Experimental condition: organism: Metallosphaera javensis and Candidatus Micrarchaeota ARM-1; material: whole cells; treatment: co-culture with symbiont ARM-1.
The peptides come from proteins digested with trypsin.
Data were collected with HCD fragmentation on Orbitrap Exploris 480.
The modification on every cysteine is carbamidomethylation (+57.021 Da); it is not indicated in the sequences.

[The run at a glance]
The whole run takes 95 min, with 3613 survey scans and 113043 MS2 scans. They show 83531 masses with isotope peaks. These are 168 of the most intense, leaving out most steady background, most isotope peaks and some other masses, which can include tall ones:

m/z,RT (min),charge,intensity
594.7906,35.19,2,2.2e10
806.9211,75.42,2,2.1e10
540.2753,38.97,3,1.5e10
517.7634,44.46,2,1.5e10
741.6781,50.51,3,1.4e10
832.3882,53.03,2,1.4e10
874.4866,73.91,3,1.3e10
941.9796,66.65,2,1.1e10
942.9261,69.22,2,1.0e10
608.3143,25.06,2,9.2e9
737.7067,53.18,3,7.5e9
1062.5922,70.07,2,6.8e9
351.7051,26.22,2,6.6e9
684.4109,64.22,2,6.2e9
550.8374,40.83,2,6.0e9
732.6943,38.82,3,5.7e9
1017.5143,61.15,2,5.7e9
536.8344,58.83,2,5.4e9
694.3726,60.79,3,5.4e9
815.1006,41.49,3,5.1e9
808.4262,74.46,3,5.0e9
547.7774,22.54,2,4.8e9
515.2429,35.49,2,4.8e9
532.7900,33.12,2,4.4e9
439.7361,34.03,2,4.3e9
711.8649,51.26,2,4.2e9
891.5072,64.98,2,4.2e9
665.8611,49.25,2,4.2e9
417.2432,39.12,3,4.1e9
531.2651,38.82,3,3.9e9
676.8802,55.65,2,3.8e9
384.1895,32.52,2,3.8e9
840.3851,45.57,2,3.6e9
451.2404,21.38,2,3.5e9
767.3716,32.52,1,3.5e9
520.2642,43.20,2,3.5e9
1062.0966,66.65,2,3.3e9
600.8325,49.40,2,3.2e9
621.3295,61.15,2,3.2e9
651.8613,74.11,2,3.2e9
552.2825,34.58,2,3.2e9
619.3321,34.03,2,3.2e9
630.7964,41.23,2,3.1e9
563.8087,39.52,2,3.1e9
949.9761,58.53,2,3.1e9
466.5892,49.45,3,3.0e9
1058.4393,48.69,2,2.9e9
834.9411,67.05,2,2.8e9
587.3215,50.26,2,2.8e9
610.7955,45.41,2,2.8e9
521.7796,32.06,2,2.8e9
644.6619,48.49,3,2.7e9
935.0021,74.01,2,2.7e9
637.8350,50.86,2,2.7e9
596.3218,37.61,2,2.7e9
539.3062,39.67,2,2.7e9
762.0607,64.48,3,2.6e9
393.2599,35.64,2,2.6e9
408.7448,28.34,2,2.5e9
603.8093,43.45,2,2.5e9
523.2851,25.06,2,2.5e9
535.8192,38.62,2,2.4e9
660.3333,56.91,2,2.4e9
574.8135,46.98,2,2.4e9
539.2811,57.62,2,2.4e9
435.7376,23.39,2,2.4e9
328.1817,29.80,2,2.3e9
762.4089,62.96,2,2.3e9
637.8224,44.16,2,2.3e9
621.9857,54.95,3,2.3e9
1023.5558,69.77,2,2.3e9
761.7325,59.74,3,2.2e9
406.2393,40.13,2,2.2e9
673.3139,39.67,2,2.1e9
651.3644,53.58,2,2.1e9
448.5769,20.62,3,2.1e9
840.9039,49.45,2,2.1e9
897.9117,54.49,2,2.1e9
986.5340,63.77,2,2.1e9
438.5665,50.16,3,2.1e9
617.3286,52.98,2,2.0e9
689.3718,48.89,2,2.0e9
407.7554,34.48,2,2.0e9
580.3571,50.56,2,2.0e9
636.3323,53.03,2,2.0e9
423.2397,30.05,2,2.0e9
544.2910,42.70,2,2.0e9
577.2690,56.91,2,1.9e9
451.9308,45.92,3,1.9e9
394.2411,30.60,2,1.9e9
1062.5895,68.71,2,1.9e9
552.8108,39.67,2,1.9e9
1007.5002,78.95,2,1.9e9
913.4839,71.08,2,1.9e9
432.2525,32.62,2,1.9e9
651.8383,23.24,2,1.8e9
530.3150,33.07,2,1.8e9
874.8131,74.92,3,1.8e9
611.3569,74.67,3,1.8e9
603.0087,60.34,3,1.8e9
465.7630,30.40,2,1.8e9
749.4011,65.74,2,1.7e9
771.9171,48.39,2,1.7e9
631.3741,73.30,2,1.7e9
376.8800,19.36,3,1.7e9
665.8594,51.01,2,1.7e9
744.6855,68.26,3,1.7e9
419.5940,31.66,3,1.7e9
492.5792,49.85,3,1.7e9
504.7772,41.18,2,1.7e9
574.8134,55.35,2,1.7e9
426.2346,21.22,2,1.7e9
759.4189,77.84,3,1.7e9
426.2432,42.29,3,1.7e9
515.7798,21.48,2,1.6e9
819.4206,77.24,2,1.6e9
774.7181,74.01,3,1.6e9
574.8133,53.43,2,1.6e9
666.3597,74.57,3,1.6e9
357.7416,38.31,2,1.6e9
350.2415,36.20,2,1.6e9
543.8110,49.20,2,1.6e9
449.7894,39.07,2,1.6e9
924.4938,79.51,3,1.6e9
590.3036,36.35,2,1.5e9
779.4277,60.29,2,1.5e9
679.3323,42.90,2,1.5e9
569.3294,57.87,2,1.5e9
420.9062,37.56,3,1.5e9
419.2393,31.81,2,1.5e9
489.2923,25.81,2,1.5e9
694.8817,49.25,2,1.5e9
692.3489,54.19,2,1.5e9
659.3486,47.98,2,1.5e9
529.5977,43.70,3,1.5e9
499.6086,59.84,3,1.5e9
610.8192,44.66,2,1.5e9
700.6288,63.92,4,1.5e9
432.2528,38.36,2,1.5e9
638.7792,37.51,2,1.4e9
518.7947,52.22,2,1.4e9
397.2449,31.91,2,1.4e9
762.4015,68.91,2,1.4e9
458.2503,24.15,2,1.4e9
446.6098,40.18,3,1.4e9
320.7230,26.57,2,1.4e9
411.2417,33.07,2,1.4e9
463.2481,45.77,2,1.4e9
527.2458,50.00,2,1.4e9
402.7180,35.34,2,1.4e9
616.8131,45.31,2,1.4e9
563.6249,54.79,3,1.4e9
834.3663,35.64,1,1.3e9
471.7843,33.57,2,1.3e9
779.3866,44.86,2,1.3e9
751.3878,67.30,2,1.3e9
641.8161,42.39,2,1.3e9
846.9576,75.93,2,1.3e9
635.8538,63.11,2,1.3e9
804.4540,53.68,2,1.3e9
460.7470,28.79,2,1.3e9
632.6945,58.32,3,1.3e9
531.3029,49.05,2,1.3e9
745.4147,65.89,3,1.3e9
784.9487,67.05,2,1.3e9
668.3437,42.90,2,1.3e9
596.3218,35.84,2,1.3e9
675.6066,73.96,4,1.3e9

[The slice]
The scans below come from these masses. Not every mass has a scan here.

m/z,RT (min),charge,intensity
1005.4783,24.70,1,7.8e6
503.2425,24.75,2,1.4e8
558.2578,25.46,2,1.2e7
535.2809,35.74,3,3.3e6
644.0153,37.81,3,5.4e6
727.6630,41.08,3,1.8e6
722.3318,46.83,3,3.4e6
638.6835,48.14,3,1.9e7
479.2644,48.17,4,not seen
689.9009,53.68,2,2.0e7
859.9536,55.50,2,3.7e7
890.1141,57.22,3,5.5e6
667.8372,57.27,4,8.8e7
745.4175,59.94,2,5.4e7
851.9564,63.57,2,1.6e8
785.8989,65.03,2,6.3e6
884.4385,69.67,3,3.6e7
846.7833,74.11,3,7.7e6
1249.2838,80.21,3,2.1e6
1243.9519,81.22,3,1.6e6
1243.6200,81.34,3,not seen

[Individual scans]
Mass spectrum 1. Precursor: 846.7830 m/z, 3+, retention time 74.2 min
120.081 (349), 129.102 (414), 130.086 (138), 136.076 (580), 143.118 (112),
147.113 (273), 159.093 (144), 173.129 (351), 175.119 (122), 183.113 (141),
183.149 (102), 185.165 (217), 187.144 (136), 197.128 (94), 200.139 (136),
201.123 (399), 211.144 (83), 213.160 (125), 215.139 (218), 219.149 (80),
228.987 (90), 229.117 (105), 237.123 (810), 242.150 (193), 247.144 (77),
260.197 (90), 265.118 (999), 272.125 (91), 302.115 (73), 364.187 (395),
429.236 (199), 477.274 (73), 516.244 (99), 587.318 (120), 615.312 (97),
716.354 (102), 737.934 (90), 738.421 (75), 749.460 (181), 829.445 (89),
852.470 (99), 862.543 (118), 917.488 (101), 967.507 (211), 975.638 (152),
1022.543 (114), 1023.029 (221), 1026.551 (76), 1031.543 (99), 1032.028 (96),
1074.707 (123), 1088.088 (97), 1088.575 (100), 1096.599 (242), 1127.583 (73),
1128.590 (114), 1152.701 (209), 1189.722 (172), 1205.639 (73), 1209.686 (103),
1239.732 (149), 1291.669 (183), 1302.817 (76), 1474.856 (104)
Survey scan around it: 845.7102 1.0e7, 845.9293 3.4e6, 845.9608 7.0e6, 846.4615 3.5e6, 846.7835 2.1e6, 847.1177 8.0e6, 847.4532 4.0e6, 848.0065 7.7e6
Assignment: no peptide assigned

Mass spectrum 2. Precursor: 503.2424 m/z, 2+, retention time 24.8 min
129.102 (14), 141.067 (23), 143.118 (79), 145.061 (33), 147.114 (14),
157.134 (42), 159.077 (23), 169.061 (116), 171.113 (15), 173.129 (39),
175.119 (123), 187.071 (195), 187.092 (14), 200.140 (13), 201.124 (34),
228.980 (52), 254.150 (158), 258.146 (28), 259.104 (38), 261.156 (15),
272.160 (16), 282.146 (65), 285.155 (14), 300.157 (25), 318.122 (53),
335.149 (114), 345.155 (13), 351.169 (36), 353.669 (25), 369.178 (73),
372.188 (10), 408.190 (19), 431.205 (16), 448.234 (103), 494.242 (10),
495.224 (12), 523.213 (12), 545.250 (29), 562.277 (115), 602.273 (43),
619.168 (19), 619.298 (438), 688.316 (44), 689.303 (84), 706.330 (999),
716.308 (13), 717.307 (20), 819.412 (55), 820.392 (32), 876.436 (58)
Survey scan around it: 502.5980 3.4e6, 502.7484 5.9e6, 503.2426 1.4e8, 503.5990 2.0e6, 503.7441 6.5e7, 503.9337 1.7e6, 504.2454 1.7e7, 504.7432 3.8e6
Assignment: EGISGNLCR
Estimated probability: 0.99
What each peak is: 143.12: GI-CO internal, 145.06: SG internal, 159.08: a2, 169.06: b2-H2O, 171.11: GI internal, 173.13: IS-CO internal, 175.12: y1, 187.07: b2, 201.12: IS internal, 258.15: GIS internal, 259.10: SGN internal, 272.16: a3, 282.15: b3-H2O, 285.16: GNL internal, 300.16: b3, 318.12: y2-NH3, 335.15: y2, 345.16: y6-NH3++, 353.67: y6++, 369.18: b4-H2O, 372.19: ISGN internal, 431.21: y3-NH3, 448.23: y3, 494.24: p-H2O++, 545.25: y4-NH3, 562.28: y4, 602.27: y5-NH3, 619.30: y5, 688.32: y6-H2O, 689.30: y6-NH3, 706.33: y6, 819.41: y7, 876.44: y8

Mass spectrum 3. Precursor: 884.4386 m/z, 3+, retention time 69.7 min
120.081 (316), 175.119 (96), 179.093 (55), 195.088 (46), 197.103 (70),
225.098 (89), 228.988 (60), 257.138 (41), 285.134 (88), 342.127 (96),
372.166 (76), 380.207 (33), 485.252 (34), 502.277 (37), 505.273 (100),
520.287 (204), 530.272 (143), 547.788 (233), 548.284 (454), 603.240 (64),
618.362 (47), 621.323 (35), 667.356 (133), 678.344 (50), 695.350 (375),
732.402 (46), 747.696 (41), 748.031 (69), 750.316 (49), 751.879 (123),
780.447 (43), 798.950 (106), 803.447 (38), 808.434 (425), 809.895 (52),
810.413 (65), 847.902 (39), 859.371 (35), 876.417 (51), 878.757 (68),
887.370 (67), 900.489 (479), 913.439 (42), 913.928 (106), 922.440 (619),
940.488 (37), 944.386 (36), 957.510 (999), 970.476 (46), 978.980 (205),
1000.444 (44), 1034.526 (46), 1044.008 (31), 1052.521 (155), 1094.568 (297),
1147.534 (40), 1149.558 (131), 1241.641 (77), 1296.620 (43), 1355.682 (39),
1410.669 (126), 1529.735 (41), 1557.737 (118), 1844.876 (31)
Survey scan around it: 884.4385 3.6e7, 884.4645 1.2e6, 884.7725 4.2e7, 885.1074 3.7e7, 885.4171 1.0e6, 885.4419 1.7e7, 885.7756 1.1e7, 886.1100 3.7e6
Assignment: (-17.03)-QIVSHFLPEDFNFHGPANISSGVR
Estimated probability: 0.99
What each peak is: 120.08: F immonium, 175.12: y1, 195.09: HG internal, 197.10: SH-CO internal, 225.10: SH internal, 257.14: HF-CO internal, 285.13: HF internal, 342.13: PED internal, 372.17: SHF internal, 485.25: SHFL internal, 505.27: y5, 520.29: a5, 530.27: b5-H2O, 547.79: y11++, 548.28: b5, 603.24: PEDFN internal, 618.36: y6, 621.32: y12++, 667.36: a6, 678.34: y13++, 695.35: b6, 732.40: y7, 751.88: y14++, 808.43: b7, 847.90: b14++, 876.42: b15++, 878.76: p-NH3+++, 900.49: y9, 913.44: y17-H2O++, 913.93: y17-NH3++, 922.44: y17++, 940.49: y10-NH3, 957.51: y10, 970.48: y18-NH3++, 978.98: y18++, 1034.53: b9, 1044.01: y19-NH3++, 1052.52: y19++, 1094.57: y11, 1149.56: b10, 1241.64: y12, 1296.62: b11, 1355.68: y13, 1410.67: b12, 1529.74: a13, 1557.74: b13

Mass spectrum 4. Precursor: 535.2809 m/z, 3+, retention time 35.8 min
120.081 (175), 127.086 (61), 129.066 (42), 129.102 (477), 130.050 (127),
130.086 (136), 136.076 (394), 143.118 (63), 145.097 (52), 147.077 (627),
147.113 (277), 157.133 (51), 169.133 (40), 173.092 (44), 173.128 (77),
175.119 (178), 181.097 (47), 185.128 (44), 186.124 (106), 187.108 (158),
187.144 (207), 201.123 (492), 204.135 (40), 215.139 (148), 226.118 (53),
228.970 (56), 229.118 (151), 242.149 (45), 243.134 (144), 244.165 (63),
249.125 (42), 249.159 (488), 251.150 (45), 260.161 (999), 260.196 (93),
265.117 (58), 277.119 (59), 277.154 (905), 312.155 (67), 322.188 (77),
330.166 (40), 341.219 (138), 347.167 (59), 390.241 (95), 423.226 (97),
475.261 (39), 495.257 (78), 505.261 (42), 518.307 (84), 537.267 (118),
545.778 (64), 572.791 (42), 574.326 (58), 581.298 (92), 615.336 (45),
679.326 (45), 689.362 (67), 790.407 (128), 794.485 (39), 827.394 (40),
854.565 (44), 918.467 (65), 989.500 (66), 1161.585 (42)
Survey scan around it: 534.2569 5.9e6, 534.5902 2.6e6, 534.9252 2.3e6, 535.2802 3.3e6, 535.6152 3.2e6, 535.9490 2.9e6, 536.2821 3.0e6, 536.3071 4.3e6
Assignment: DLTIATAQTDVKGDR
Estimated probability: 0.80
Could also be: DLTLATAQTDVKGDR, 0.15
The I/L forms fit the peaks equally well.
What each peak is, taking the likeliest candidate: 175.12: y1, 201.12: a2, 229.12: b2, 312.16: b3-H2O, 330.17: b3, 347.17: y3, 475.26: y4, 495.26: y9++, 537.27: y10-NH3++, 545.78: y10++, 572.79: y11-NH3++, 574.33: y5, 581.30: y11++, 615.34: b6, 689.36: y6, 790.41: y7, 918.47: y8, 989.50: y9, 1161.59: y11

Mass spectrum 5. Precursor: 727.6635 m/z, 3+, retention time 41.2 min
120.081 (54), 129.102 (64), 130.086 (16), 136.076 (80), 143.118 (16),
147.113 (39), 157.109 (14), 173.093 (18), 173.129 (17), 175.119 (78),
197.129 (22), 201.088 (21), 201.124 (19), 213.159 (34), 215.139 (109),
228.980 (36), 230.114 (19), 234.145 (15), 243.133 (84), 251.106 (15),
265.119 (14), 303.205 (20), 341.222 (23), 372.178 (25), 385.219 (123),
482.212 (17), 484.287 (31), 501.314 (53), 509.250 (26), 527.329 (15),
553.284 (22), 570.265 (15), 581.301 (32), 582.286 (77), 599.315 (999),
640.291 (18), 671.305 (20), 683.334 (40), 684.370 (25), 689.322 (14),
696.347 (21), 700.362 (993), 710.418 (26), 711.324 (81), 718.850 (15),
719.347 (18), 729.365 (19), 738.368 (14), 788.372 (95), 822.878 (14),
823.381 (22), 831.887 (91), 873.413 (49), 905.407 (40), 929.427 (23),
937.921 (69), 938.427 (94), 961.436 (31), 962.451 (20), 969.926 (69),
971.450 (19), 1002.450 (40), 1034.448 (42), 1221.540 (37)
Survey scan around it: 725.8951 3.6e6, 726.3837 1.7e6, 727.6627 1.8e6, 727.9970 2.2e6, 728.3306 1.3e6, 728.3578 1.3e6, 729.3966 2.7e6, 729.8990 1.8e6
Assignment: none found

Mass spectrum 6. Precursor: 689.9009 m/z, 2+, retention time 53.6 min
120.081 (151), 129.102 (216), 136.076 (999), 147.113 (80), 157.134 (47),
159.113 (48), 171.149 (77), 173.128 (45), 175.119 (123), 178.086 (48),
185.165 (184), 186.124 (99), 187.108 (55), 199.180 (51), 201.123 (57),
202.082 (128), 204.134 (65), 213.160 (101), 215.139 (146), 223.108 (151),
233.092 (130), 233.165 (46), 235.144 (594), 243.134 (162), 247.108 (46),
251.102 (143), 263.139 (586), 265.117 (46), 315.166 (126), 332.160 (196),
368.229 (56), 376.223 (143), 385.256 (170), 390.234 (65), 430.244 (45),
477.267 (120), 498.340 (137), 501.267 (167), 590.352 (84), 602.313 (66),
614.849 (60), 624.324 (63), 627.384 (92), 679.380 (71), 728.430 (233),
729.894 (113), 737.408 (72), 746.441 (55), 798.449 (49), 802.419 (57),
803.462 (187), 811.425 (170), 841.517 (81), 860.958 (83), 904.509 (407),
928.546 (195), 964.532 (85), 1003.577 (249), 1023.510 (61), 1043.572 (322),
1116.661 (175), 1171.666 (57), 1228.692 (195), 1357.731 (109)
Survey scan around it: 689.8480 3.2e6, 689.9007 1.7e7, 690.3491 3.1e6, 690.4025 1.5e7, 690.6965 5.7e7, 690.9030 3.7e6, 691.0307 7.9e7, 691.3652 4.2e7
Assignment: YVIVTGGVLSSVGK
Estimated probability: 0.45
Could also be: YIVVTGGVLSSVGK, 0.30
Two adjacent residues could be the other way round.
What each peak is, taking the likeliest candidate: 129.10: y1-H2O, 136.08: Y immonium, 147.11: y1, 173.13: VT-CO internal, 185.17: VI-CO internal, 186.12: y2-H2O, 187.11: y2-NH3, 201.12: VT internal, 204.13: y2, 213.16: VI internal, 235.14: a2, 263.14: b2, 315.17: VTGG internal, 376.22: b3, 390.23: y4, 477.27: y5, 590.35: y6, 728.43: y8-H2O, 746.44: y8, 803.46: y9, 904.51: y10, 1003.58: y11, 1116.66: y12

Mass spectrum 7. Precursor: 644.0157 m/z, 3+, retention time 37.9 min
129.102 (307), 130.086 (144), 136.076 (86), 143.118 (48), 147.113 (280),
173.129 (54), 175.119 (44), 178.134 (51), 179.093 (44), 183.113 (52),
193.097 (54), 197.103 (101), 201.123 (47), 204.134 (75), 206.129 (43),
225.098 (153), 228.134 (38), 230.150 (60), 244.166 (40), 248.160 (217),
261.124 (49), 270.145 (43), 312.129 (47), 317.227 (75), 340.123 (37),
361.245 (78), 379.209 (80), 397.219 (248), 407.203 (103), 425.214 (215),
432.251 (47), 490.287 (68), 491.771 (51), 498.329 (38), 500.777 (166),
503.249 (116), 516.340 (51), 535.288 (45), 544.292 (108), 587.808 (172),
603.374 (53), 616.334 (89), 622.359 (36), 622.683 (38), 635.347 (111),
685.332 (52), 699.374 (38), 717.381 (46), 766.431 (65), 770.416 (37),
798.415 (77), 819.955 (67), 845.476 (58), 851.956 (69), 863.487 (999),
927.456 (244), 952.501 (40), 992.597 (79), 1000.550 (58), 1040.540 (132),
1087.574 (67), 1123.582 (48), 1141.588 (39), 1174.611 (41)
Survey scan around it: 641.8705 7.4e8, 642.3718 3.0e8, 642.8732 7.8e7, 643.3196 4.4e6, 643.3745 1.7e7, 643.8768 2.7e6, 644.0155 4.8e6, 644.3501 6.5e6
Assignment: GAVSEKDAPK(+14.02)ELLNM(+15.99)IGK
Estimated probability: 0.25
Could also be: GAVSEKDAPKE(+14.02)LLNM(+15.99)IGK, 0.05
The peaks do not settle the modification site.
What each peak is, taking the likeliest candidate: 129.10: y1-H2O, 130.09: y1-NH3, 147.11: y1, 204.13: y2, 228.13: b3, 622.36: y11++, 622.68: p-CH4SO+++, 798.42: b15-H2O++, 819.96: y15-CH4SO++, 851.96: y15++

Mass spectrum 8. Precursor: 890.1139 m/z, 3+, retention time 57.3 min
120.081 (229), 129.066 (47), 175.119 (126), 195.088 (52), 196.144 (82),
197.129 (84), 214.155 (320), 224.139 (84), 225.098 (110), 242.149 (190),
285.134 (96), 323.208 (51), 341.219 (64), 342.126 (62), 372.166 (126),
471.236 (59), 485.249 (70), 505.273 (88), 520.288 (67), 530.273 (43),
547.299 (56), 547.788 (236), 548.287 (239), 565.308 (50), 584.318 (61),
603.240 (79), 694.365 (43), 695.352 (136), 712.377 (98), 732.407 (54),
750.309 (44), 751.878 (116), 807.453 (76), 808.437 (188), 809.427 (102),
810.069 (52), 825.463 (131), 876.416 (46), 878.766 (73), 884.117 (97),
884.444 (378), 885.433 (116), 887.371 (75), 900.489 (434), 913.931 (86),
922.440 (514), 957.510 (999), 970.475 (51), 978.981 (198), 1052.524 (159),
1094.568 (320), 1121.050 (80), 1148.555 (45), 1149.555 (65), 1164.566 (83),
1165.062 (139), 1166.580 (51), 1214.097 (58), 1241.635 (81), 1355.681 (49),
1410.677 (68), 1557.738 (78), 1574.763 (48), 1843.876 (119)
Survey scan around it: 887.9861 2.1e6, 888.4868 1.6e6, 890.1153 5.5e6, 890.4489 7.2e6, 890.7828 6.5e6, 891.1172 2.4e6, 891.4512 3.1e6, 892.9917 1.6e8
Compared with scan 3, this peptide measures about 17.03 Da heavier. Shared peaks include that scan's y11, y11++, y12, y13, y14++, y17++, y18++ and y19++. Shifted by that mass: that scan's b5 to 565.31, b6 to 712.38, b7 to 825.46, b10 to 1166.58, b13 to 1574.76.
Assignment: QIVSHFLPEDFNFHGPANISSGVR
Estimated probability: 0.99
What each peak is: 120.08: F immonium, 175.12: y1, 195.09: HG internal, 214.16: a2, 224.14: b2-H2O, 225.10: SH internal, 242.15: b2, 285.13: HF internal, 323.21: b3-H2O, 341.22: b3, 372.17: SHF internal, 471.24: VSHF internal, 485.25: SHFL internal, 505.27: y5, 547.30: b5-H2O, 547.79: y11++, 548.29: b5-NH3, 565.31: b5, 603.24: PEDFN internal, 694.37: b6-H2O, 695.35: b6-NH3, 712.38: b6, 732.41: y7, 750.31: PEDFNF internal, 751.88: y14++, 807.45: b7-H2O, 808.44: b7-NH3, 825.46: b7, 876.42: b15-NH3++, 884.12: p-H2O+++, 884.44: p-NH3+++, 900.49: y9, 913.93: y17-NH3++, 922.44: y17++, 957.51: y10, 970.48: y18-NH3++, 978.98: y18++, 1052.52: y19++, 1094.57: y11, 1121.05: y20++, 1149.56: b10-NH3, 1164.57: y21++, 1165.06: y21++ isotope, 1166.58: b10, 1214.10: y22++, 1241.64: y12, 1355.68: y13, 1410.68: b12-NH3, 1557.74: b13-NH3, 1574.76: b13, 1843.88: y17

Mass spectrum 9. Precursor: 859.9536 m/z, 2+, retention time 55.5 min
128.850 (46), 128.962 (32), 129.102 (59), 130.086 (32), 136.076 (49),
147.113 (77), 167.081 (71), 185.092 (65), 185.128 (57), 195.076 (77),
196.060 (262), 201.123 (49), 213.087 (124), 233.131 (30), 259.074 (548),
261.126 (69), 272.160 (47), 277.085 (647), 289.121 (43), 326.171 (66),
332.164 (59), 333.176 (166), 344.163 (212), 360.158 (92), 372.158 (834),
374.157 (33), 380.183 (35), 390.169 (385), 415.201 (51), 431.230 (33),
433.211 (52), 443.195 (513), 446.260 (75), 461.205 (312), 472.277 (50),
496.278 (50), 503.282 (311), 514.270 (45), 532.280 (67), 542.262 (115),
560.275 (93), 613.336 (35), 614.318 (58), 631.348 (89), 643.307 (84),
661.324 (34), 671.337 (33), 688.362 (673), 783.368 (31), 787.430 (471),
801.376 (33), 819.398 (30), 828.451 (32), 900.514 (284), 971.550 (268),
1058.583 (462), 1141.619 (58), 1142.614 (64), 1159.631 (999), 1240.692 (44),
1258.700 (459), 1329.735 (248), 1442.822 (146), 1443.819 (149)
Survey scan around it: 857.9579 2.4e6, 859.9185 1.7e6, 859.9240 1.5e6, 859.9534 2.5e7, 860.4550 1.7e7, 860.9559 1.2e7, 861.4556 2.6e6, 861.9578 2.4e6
Assignment: EM(+15.99)LAVTSAIVGQGLGEK
Estimated probability: 0.99
What each peak is: 129.10: y1-H2O, 130.09: y1-NH3, 147.11: y1, 185.13: LA internal, 201.12: VT internal, 213.09: b2-CH4SO, 233.13: M(+15.99)L-CO internal, 259.07: b2-H2O, 261.13: M(+15.99)L internal, 272.16: AVT internal, 277.09: b2, 326.17: b3-CH4SO, 332.16: M(+15.99)LA internal, 333.18: y3, 372.16: b3-H2O, 390.17: b3, 431.23: M(+15.99)LAV internal, 433.21: a4, 443.20: b4-H2O, 446.26: y4, 461.21: b4, 496.28: b5-CH4SO, 503.28: y5, 532.28: a5, 542.26: b5-H2O, 560.28: b5, 613.34: y6-H2O, 614.32: y6-NH3, 643.31: b6-H2O, 661.32: b6, 671.34: y7-NH3, 688.36: y7, 787.43: y8, 801.38: b8-H2O, 819.40: b8, 900.51: y9, 971.55: y10, 1058.58: y11, 1141.62: y12-H2O, 1142.61: y12-NH3, 1159.63: y12, 1240.69: y13-H2O, 1258.70: y13, 1329.74: y14, 1442.82: y15, 1443.82: y15 isotope

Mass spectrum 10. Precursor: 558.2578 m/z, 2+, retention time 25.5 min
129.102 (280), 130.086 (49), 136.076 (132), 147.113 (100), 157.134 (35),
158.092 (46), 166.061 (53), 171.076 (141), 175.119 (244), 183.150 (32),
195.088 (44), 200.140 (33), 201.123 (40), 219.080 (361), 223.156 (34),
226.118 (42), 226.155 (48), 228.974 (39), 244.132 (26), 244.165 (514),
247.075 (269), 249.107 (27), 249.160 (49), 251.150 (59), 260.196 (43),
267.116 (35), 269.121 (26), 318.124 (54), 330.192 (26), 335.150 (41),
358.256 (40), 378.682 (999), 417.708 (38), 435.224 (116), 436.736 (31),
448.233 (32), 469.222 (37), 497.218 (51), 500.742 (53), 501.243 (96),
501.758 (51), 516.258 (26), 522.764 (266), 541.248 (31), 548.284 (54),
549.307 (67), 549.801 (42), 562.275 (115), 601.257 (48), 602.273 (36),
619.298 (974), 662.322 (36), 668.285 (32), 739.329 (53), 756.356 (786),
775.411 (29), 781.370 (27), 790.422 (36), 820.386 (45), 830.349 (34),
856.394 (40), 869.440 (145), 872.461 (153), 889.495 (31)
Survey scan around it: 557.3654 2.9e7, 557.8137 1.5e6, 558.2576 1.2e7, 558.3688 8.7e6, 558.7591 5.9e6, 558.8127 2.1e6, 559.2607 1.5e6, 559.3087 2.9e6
Assignment: DMIHGNICR
Estimated probability: 0.99
What each peak is: 158.09: y1-NH3, 175.12: y1, 195.09: HG internal, 219.08: a2, 223.16: IH-CO internal, 247.08: b2, 251.15: IH internal, 318.12: y2-NH3, 335.15: y2, 378.68: y6++, 435.22: y7++, 448.23: y3, 469.22: a4, 497.22: b4, 500.74: y8++, 562.28: y4, 602.27: y5-NH3, 619.30: y5, 668.29: b6, 739.33: y6-NH3, 756.36: y6, 781.37: b7, 869.44: y7

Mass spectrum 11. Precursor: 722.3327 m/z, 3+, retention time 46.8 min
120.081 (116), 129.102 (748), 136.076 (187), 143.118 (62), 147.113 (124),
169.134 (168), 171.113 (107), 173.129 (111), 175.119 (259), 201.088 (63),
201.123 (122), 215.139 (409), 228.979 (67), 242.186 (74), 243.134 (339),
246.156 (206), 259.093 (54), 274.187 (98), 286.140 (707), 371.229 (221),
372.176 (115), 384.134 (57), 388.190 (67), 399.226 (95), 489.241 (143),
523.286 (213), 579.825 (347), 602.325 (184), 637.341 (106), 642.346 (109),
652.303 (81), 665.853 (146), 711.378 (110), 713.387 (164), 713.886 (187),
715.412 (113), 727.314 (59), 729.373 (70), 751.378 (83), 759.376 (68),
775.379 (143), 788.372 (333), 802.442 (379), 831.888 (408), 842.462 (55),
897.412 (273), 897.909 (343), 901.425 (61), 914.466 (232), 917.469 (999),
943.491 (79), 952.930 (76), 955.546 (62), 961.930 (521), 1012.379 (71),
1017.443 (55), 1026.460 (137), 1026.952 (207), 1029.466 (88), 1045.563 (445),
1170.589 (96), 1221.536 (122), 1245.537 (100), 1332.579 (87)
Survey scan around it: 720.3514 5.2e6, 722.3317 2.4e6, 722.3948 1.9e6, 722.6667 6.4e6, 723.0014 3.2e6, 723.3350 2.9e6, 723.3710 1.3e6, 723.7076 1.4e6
Assignment: no confident match

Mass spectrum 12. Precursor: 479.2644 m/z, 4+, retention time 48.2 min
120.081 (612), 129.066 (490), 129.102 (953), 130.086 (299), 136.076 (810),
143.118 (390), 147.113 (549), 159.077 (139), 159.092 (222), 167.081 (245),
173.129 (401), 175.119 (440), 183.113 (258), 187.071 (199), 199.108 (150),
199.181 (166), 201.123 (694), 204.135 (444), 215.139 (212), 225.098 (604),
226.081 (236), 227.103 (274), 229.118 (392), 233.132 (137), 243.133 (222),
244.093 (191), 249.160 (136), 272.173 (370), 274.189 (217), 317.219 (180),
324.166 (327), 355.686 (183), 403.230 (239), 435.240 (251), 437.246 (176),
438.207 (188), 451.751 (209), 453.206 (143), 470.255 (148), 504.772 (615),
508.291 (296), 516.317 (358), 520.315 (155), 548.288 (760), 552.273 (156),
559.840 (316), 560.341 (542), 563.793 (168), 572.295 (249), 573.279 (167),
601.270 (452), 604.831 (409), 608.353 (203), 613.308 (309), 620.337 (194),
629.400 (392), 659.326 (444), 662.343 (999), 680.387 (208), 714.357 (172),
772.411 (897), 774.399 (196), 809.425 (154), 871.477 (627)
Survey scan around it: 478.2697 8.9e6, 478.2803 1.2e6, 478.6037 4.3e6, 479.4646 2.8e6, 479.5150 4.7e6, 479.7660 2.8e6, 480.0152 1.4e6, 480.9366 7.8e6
Assignment: GAVSEKDAPK(+14.02)ELLNMIGK
Estimated probability: 0.10
Could also be: GAVSEK(+14.02)DAPKELLNMIGK, 0.10; GAVSEKD(+14.02)APKELLNMIGK, 0.05
The peaks do not settle the modification site.
What each peak is, taking the likeliest candidate: 129.07: b2, 129.10: y1-H2O, 130.09: y1-NH3, 147.11: y1, 204.14: y2, 317.22: y3, 563.79: b11++, 620.34: b12++

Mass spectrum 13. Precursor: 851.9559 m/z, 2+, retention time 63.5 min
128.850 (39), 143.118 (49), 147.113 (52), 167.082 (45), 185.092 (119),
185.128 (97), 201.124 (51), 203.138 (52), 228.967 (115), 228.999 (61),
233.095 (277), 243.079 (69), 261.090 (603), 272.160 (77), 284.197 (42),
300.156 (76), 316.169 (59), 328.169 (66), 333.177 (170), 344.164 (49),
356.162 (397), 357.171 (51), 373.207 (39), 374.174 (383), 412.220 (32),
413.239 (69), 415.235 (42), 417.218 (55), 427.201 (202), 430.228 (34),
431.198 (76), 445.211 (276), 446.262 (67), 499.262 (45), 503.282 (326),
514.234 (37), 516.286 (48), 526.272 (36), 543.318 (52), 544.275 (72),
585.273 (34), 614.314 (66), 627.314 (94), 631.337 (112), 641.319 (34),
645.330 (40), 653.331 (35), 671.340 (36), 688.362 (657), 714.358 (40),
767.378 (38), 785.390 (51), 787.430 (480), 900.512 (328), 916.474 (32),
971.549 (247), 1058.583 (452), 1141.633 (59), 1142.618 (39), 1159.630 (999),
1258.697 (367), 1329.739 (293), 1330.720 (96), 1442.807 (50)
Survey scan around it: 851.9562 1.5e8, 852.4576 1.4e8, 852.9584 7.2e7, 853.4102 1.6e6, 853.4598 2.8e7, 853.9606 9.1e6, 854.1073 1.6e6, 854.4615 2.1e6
Relative to scan 9, the neutral mass is about 16.00 Da lighter. Recurring here: scan 9's y8, y9, y10, y11, y12, y13, y14 and y15. Moved by the same mass: scan 9's b2 to 261.09, b3 to 374.17, b4 to 445.21, b5 to 544.28, b6 to 645.33.
Assignment: EMLAVTSAIVGQGLGEK
Estimated probability: 0.99
What each peak is: 147.11: y1, 185.13: LA internal, 201.12: VT internal, 233.10: a2, 243.08: b2-H2O, 261.09: b2, 272.16: AVT internal, 284.20: LAV internal, 300.16: LGE internal, 316.17: MLA internal, 333.18: y3, 356.16: b3-H2O, 373.21: TSAI internal, 374.17: b3, 415.24: MLAV internal, 417.22: a4, 427.20: b4-H2O, 445.21: b4, 446.26: y4, 503.28: y5, 516.29: a5, 526.27: b5-H2O, 544.28: b5, 614.31: y6-NH3, 627.31: b6-H2O, 631.34: y6, 645.33: b6, 671.34: y7-NH3, 688.36: y7, 785.39: b8-H2O, 787.43: y8, 900.51: y9, 916.47: b9, 971.55: y10, 1058.58: y11, 1141.63: y12-H2O, 1142.62: y12-NH3, 1159.63: y12, 1258.70: y13, 1329.74: y14, 1442.81: y15

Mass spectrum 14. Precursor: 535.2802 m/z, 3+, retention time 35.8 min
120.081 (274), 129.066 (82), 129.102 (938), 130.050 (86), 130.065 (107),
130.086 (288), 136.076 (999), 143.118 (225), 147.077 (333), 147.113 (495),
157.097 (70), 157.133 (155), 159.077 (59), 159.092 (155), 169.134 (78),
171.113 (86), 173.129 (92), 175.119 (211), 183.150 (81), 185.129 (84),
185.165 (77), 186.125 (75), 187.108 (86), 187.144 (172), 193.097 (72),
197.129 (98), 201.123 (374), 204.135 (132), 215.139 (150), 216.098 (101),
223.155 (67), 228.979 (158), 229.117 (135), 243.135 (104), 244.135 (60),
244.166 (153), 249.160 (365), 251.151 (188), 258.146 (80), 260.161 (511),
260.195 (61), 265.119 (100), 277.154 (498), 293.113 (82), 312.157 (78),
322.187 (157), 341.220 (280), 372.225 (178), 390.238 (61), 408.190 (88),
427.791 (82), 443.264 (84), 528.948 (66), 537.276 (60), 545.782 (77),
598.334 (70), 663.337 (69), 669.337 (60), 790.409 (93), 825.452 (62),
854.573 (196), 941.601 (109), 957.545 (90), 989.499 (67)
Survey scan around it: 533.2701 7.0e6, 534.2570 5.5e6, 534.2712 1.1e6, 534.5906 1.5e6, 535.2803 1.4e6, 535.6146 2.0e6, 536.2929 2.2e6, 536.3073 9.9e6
Assignment: DLTIATAQTDVKGDR
Estimated probability: 0.75
Could also be: DLTLATAQTDVKGDR, 0.15
The I/L forms fit the peaks equally well.
What each peak is, taking the likeliest candidate: 175.12: y1, 201.12: a2, 229.12: b2, 312.16: b3-H2O, 545.78: y10++, 790.41: y7, 989.50: y9
Probable second peptide in the scan: LHALYWDNM(+15.99)APAGK, 3+, precursor 534.93. Ions: 147.11: y1, 204.14: y2, 251.15: b2, 322.19: b3, 372.23: y4, 443.26: y5, 598.33: b5

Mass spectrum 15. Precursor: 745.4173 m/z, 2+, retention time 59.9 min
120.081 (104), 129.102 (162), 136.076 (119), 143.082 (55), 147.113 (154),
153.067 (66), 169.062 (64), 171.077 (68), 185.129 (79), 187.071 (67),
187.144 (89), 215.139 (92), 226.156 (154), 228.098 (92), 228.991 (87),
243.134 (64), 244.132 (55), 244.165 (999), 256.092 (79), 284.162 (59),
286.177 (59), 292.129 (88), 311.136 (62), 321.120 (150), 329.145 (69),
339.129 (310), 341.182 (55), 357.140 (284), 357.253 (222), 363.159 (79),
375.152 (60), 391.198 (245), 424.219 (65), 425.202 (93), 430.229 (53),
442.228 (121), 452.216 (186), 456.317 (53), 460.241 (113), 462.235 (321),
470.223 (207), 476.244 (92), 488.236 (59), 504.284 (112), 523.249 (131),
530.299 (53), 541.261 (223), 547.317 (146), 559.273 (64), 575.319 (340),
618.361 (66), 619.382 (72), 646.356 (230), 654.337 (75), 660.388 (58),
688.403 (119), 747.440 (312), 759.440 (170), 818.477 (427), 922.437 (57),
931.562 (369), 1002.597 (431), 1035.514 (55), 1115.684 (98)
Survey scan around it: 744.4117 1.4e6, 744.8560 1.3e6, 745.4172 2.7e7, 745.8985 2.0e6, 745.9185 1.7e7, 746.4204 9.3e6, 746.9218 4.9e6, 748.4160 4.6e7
Assignment: EGSTLALAGAYVIPK
Estimated probability: 0.99
What each peak is: 129.10: y1-H2O, 136.08: Y immonium, 147.11: y1, 169.06: b2-H2O, 185.13: LA internal, 187.07: b2, 187.14: TL-CO internal, 215.14: TL internal, 226.16: y2-H2O, 244.17: y2, 256.09: b3-H2O, 286.18: TLA internal, 292.13: GAY internal, 357.14: b4-H2O, 357.25: y3, 375.15: b4, 391.20: GAYV internal, 456.32: y4, 460.24: a5, 470.22: b5-H2O, 488.24: b5, 541.26: b6-H2O, 559.27: b6, 619.38: y5, 747.44: y7, 818.48: y8, 931.56: y9, 1002.60: y10, 1115.68: y11

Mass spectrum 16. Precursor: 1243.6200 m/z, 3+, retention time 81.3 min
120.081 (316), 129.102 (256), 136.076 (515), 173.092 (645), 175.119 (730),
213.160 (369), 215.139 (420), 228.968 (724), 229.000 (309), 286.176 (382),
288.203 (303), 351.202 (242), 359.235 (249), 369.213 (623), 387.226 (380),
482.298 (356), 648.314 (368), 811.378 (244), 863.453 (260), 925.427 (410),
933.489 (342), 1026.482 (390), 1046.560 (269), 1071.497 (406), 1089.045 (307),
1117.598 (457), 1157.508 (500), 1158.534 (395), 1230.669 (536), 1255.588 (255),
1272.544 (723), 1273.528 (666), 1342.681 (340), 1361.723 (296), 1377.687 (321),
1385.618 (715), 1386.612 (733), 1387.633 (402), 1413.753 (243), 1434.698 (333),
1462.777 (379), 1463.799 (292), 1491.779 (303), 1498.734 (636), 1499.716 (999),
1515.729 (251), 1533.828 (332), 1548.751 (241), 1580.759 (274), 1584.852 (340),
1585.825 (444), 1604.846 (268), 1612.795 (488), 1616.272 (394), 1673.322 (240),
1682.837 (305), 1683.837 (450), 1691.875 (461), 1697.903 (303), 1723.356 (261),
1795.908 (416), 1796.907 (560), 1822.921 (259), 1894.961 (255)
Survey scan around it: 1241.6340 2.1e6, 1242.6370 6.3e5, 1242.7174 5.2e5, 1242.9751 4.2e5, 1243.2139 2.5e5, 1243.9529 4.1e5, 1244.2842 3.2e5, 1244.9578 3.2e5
Assignment: TALTLAEYLAFEQDMHVLAILIDMTNYCEALR
Estimated probability: 0.99
What each peak is: 120.08: F immonium, 136.08: Y immonium, 173.09: b2, 175.12: y1, 286.18: b3, 288.20: y2, 359.24: y3, 369.21: b4-H2O, 387.23: b4, 482.30: b5-H2O, 648.31: y5, 811.38: y6, 863.45: b8, 925.43: y7, 1157.51: y9, 1272.54: y10, 1385.62: y11, 1386.61: y11 isotope, 1548.75: b14-H2O, 1682.84: y14, 1683.84: y14 isotope, 1795.91: y15, 1796.91: y15 isotope, 1894.96: y16

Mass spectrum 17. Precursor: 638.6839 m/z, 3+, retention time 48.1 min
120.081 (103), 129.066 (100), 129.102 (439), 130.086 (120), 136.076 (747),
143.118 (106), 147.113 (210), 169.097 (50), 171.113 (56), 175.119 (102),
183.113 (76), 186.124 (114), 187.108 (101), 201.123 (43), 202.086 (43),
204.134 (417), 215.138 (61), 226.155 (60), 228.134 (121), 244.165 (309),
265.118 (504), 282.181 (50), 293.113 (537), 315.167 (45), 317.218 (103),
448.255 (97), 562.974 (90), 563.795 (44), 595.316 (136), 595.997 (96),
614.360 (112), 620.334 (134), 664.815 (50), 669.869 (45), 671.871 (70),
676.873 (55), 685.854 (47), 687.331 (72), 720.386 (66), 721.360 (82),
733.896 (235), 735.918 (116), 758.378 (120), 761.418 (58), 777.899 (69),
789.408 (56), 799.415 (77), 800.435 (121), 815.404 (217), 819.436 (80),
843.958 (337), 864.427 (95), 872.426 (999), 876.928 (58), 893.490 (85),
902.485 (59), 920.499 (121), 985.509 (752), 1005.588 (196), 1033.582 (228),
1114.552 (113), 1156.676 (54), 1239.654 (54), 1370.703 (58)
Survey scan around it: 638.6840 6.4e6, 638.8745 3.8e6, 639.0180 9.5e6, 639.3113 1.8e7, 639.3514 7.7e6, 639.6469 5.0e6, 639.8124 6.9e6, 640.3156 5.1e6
Assignment: GAVSEKDAPK(+14.02)ELLNMIGK
Estimated probability: 0.65
Could also be: GAVSEKDAPKE(+14.02)LLNMIGK, 0.25
The peaks do not settle the modification site.
What each peak is, taking the likeliest candidate: 129.07: b2, 129.10: y1-H2O, 130.09: y1-NH3, 147.11: y1, 186.12: y2-H2O, 187.11: y2-NH3, 204.13: y2, 228.13: b3, 315.17: b4, 317.22: y3, 448.26: y4, 562.97: y15+++, 563.80: b11++, 596.00: y16+++, 614.36: y11++, 620.33: b12++, 671.87: y12++, 676.87: b13++, 687.33: b7, 733.90: b14++, 735.92: y13++, 799.42: b15++, 800.44: y14++, 843.96: y15++, 893.49: y16++, 920.50: y17-NH3++, 1156.68: y10, 1239.65: b12

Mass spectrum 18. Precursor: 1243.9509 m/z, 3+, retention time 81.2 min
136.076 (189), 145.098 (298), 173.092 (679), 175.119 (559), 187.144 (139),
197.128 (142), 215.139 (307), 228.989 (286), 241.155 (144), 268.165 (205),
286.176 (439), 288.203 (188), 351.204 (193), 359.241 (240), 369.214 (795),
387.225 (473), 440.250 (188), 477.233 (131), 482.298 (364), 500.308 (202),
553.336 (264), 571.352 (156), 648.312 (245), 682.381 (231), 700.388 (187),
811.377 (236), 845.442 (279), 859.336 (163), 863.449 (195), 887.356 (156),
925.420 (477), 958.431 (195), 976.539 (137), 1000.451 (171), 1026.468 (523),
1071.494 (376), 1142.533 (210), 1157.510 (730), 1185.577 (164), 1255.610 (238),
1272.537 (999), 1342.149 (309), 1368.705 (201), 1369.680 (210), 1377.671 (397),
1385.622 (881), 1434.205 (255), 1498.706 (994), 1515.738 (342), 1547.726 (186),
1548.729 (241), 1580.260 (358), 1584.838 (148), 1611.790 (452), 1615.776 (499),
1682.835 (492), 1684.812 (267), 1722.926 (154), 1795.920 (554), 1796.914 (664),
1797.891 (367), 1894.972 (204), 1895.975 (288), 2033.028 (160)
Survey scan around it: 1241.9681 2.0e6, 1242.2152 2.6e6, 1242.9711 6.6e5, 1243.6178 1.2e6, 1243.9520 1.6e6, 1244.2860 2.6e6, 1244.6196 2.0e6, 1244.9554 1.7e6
Against scan 16, this peptide measures about 0.99 Da heavier. The peaks in common include scan 16's y6, y7, y9, y10, y11, y14, y15 and y16.
Assignment: TALTLAEYLAFEQ(+0.98)DMHVLAILIDMTNYCEALR
Estimated probability: 0.75
What each peak is: 136.08: Y immonium, 145.10: a2, 173.09: b2, 175.12: y1, 187.14: LT-CO internal, 197.13: LT-H2O internal, 215.14: LT internal, 268.17: b3-H2O, 286.18: b3, 288.20: y2, 359.24: y3, 369.21: b4-H2O, 387.23: b4, 477.23: LAEY internal, 482.30: b5-H2O, 500.31: b5, 553.34: b6-H2O, 571.35: b6, 648.31: y5, 682.38: b7-H2O, 700.39: b7, 811.38: y6, 845.44: b8-H2O, 863.45: b8, 925.42: y7, 976.54: b9, 1026.47: y8, 1157.51: y9, 1272.54: y10, 1342.15: y22++, 1385.62: y11, 1434.21: y24++, 1498.71: y12, 1515.74: y25++, 1580.26: y26++, 1611.79: y13, 1615.78: y27++, 1682.84: y14, 1795.92: y15, 1796.91: y15 isotope, 1894.97: y16, 1895.98: y16 isotope

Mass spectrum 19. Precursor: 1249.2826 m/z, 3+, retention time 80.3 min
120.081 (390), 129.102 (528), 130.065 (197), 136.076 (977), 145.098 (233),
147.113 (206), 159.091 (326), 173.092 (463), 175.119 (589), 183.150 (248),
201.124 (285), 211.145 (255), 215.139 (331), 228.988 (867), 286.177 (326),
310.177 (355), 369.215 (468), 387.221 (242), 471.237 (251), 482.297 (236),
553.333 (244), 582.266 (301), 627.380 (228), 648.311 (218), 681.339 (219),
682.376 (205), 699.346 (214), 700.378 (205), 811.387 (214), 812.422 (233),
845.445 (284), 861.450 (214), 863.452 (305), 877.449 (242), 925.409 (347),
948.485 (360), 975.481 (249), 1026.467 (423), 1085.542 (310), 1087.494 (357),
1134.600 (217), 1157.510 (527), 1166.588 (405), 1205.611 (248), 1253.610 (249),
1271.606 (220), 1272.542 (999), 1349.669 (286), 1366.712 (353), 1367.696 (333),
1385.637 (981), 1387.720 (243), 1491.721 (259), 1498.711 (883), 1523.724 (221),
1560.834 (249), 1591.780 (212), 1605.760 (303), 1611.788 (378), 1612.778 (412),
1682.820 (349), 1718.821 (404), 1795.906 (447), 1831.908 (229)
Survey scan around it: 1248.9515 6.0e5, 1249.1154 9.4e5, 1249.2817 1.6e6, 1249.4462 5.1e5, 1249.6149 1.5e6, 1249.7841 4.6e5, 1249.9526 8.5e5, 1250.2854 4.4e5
Assignment: TALTLAEYLAFEQDM(+15.99)HVLAILIDMTNYCEALR via the M+1 peak
Estimated probability: 0.90
Could also be: TALTLAEYLAFEQDMH(+15.99)VLAILIDMTNYCEALR via the M+1 peak, 0.05
The peaks do not settle the modification site.
What each peak is, taking the likeliest candidate: 120.08: F immonium, 136.08: Y immonium, 145.10: a2, 173.09: b2, 175.12: y1, 215.14: LT internal, 286.18: b3, 369.22: b4-H2O, 387.22: b4, 482.30: b5-H2O, 553.33: b6-H2O, 648.31: y5, 682.38: b7-H2O, 700.38: b7, 811.39: y6, 845.45: b8-H2O, 863.45: b8, 925.41: y7, 975.48: b17++, 1026.47: y8, 1157.51: y9, 1272.54: y10, 1385.64: y11, 1498.71: y12, 1611.79: y13, 1612.78: y13 isotope, 1682.82: y14, 1795.91: y15

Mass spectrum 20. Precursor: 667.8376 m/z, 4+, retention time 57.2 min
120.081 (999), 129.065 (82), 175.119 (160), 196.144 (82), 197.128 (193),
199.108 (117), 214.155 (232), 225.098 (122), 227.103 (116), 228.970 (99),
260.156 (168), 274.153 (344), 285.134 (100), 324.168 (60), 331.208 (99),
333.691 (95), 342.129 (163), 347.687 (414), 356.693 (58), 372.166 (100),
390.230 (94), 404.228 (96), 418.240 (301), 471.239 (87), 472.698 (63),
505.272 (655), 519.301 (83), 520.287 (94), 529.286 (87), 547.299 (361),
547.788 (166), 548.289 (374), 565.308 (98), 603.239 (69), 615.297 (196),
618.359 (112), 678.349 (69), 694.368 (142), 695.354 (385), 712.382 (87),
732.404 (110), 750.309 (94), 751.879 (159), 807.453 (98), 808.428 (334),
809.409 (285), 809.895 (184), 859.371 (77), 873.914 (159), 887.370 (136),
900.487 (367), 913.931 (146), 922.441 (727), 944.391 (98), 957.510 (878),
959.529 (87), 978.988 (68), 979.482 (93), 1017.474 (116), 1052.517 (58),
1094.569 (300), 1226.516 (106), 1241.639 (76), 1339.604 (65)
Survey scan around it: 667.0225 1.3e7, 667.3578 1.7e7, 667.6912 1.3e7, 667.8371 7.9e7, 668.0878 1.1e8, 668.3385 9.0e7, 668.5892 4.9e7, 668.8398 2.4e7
The same neutral mass as scan 8, at another charge and at about the same time. Shared peaks include scan 8's y10, y11, y11++, y12, y14++, y17++, y18++ and y19++.
Assignment: QIVSHFLPEDFNFHGPANISSGVR
Estimated probability: 0.99
What each peak is: 120.08: F immonium, 175.12: y1, 199.11: PE-CO internal, 214.16: a2, 225.10: SH internal, 227.10: PE internal, 274.15: b5-H2O++, 285.13: HF internal, 324.17: VSH internal, 331.21: y3, 342.13: PED internal, 347.69: b6-H2O++, 356.69: b6++, 372.17: SHF internal, 404.23: b7-H2O++, 418.24: y4, 471.24: VSHF internal, 505.27: y5, 547.30: b5-H2O, 547.79: y11++, 548.29: b5-NH3, 565.31: b5, 603.24: PEDFN internal, 615.30: y17+++, 618.36: y6, 678.35: y13++, 694.37: b6-H2O, 695.35: b6-NH3, 712.38: b6, 732.40: y7, 750.31: PEDFNF internal, 751.88: y14++, 807.45: b7-H2O, 808.43: b7-NH3, 873.91: y16++, 900.49: y9, 913.93: y17-NH3++, 922.44: y17++, 957.51: y10, 978.99: y18++, 979.48: y18++ isotope, 1017.47: b18-NH3++, 1052.52: y19++, 1094.57: y11, 1241.64: y12

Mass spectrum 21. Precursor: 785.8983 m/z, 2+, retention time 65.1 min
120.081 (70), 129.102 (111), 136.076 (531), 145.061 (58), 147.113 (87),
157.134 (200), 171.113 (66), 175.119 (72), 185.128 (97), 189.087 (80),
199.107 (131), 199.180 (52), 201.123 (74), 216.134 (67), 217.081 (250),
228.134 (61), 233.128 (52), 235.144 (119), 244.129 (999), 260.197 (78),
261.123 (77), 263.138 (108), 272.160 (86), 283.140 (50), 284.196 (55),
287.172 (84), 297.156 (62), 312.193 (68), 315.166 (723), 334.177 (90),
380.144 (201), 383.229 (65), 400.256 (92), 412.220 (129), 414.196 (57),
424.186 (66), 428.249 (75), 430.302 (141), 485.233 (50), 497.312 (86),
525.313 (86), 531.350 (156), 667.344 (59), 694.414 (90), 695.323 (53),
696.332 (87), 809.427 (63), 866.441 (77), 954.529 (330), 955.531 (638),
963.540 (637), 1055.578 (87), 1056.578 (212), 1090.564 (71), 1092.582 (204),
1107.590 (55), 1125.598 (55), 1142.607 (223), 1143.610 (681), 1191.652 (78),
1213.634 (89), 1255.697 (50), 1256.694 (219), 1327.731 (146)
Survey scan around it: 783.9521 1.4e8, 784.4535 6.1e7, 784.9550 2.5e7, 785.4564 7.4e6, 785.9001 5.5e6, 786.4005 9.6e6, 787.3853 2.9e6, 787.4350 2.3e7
Assignment: SEYVEPGQIFVFR
Estimated probability: 0.90
What each peak is: 120.08: F immonium, 136.08: Y immonium, 175.12: y1, 189.09: a2, 217.08: b2, 283.14: PGQ internal, 380.14: b3, 963.54: y8, 1092.58: y9, 1191.65: y10

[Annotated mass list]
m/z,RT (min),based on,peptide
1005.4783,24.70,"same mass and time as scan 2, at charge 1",EGISGNLCR
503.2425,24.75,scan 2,EGISGNLCR
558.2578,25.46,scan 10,DMIHGNICR
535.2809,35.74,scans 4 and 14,DLTIATAQTDVKGDR (I or L uncertain)
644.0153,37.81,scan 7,GAVSEKDAPK(+14.02)ELLNM(+15.99)IGK (only a guess)
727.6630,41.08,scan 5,not assigned
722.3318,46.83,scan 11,not assigned
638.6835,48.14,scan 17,GAVSEKDAPK(+14.02)ELLNMIGK (site uncertain)
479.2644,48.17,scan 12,GAVSEKDAPK(+14.02)ELLNMIGK (only a guess)
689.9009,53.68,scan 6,YVIVTGGVLSSVGK (only a guess)
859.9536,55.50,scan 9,EM(+15.99)LAVTSAIVGQGLGEK
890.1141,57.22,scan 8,QIVSHFLPEDFNFHGPANISSGVR
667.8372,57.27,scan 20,QIVSHFLPEDFNFHGPANISSGVR
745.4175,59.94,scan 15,EGSTLALAGAYVIPK
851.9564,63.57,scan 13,EMLAVTSAIVGQGLGEK
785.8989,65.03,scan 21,SEYVEPGQIFVFR
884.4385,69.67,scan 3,(-17.03)-QIVSHFLPEDFNFHGPANISSGVR
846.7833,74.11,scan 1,not assigned
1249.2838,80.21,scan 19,TALTLAEYLAFEQDM(+15.99)HVLAILIDMTNYCEALR via the M+1 peak (site uncertain)
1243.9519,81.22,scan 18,TALTLAEYLAFEQ(+0.98)DMHVLAILIDMTNYCEALR (uncertain)
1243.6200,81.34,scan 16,TALTLAEYLAFEQDMHVLAILIDMTNYCEALR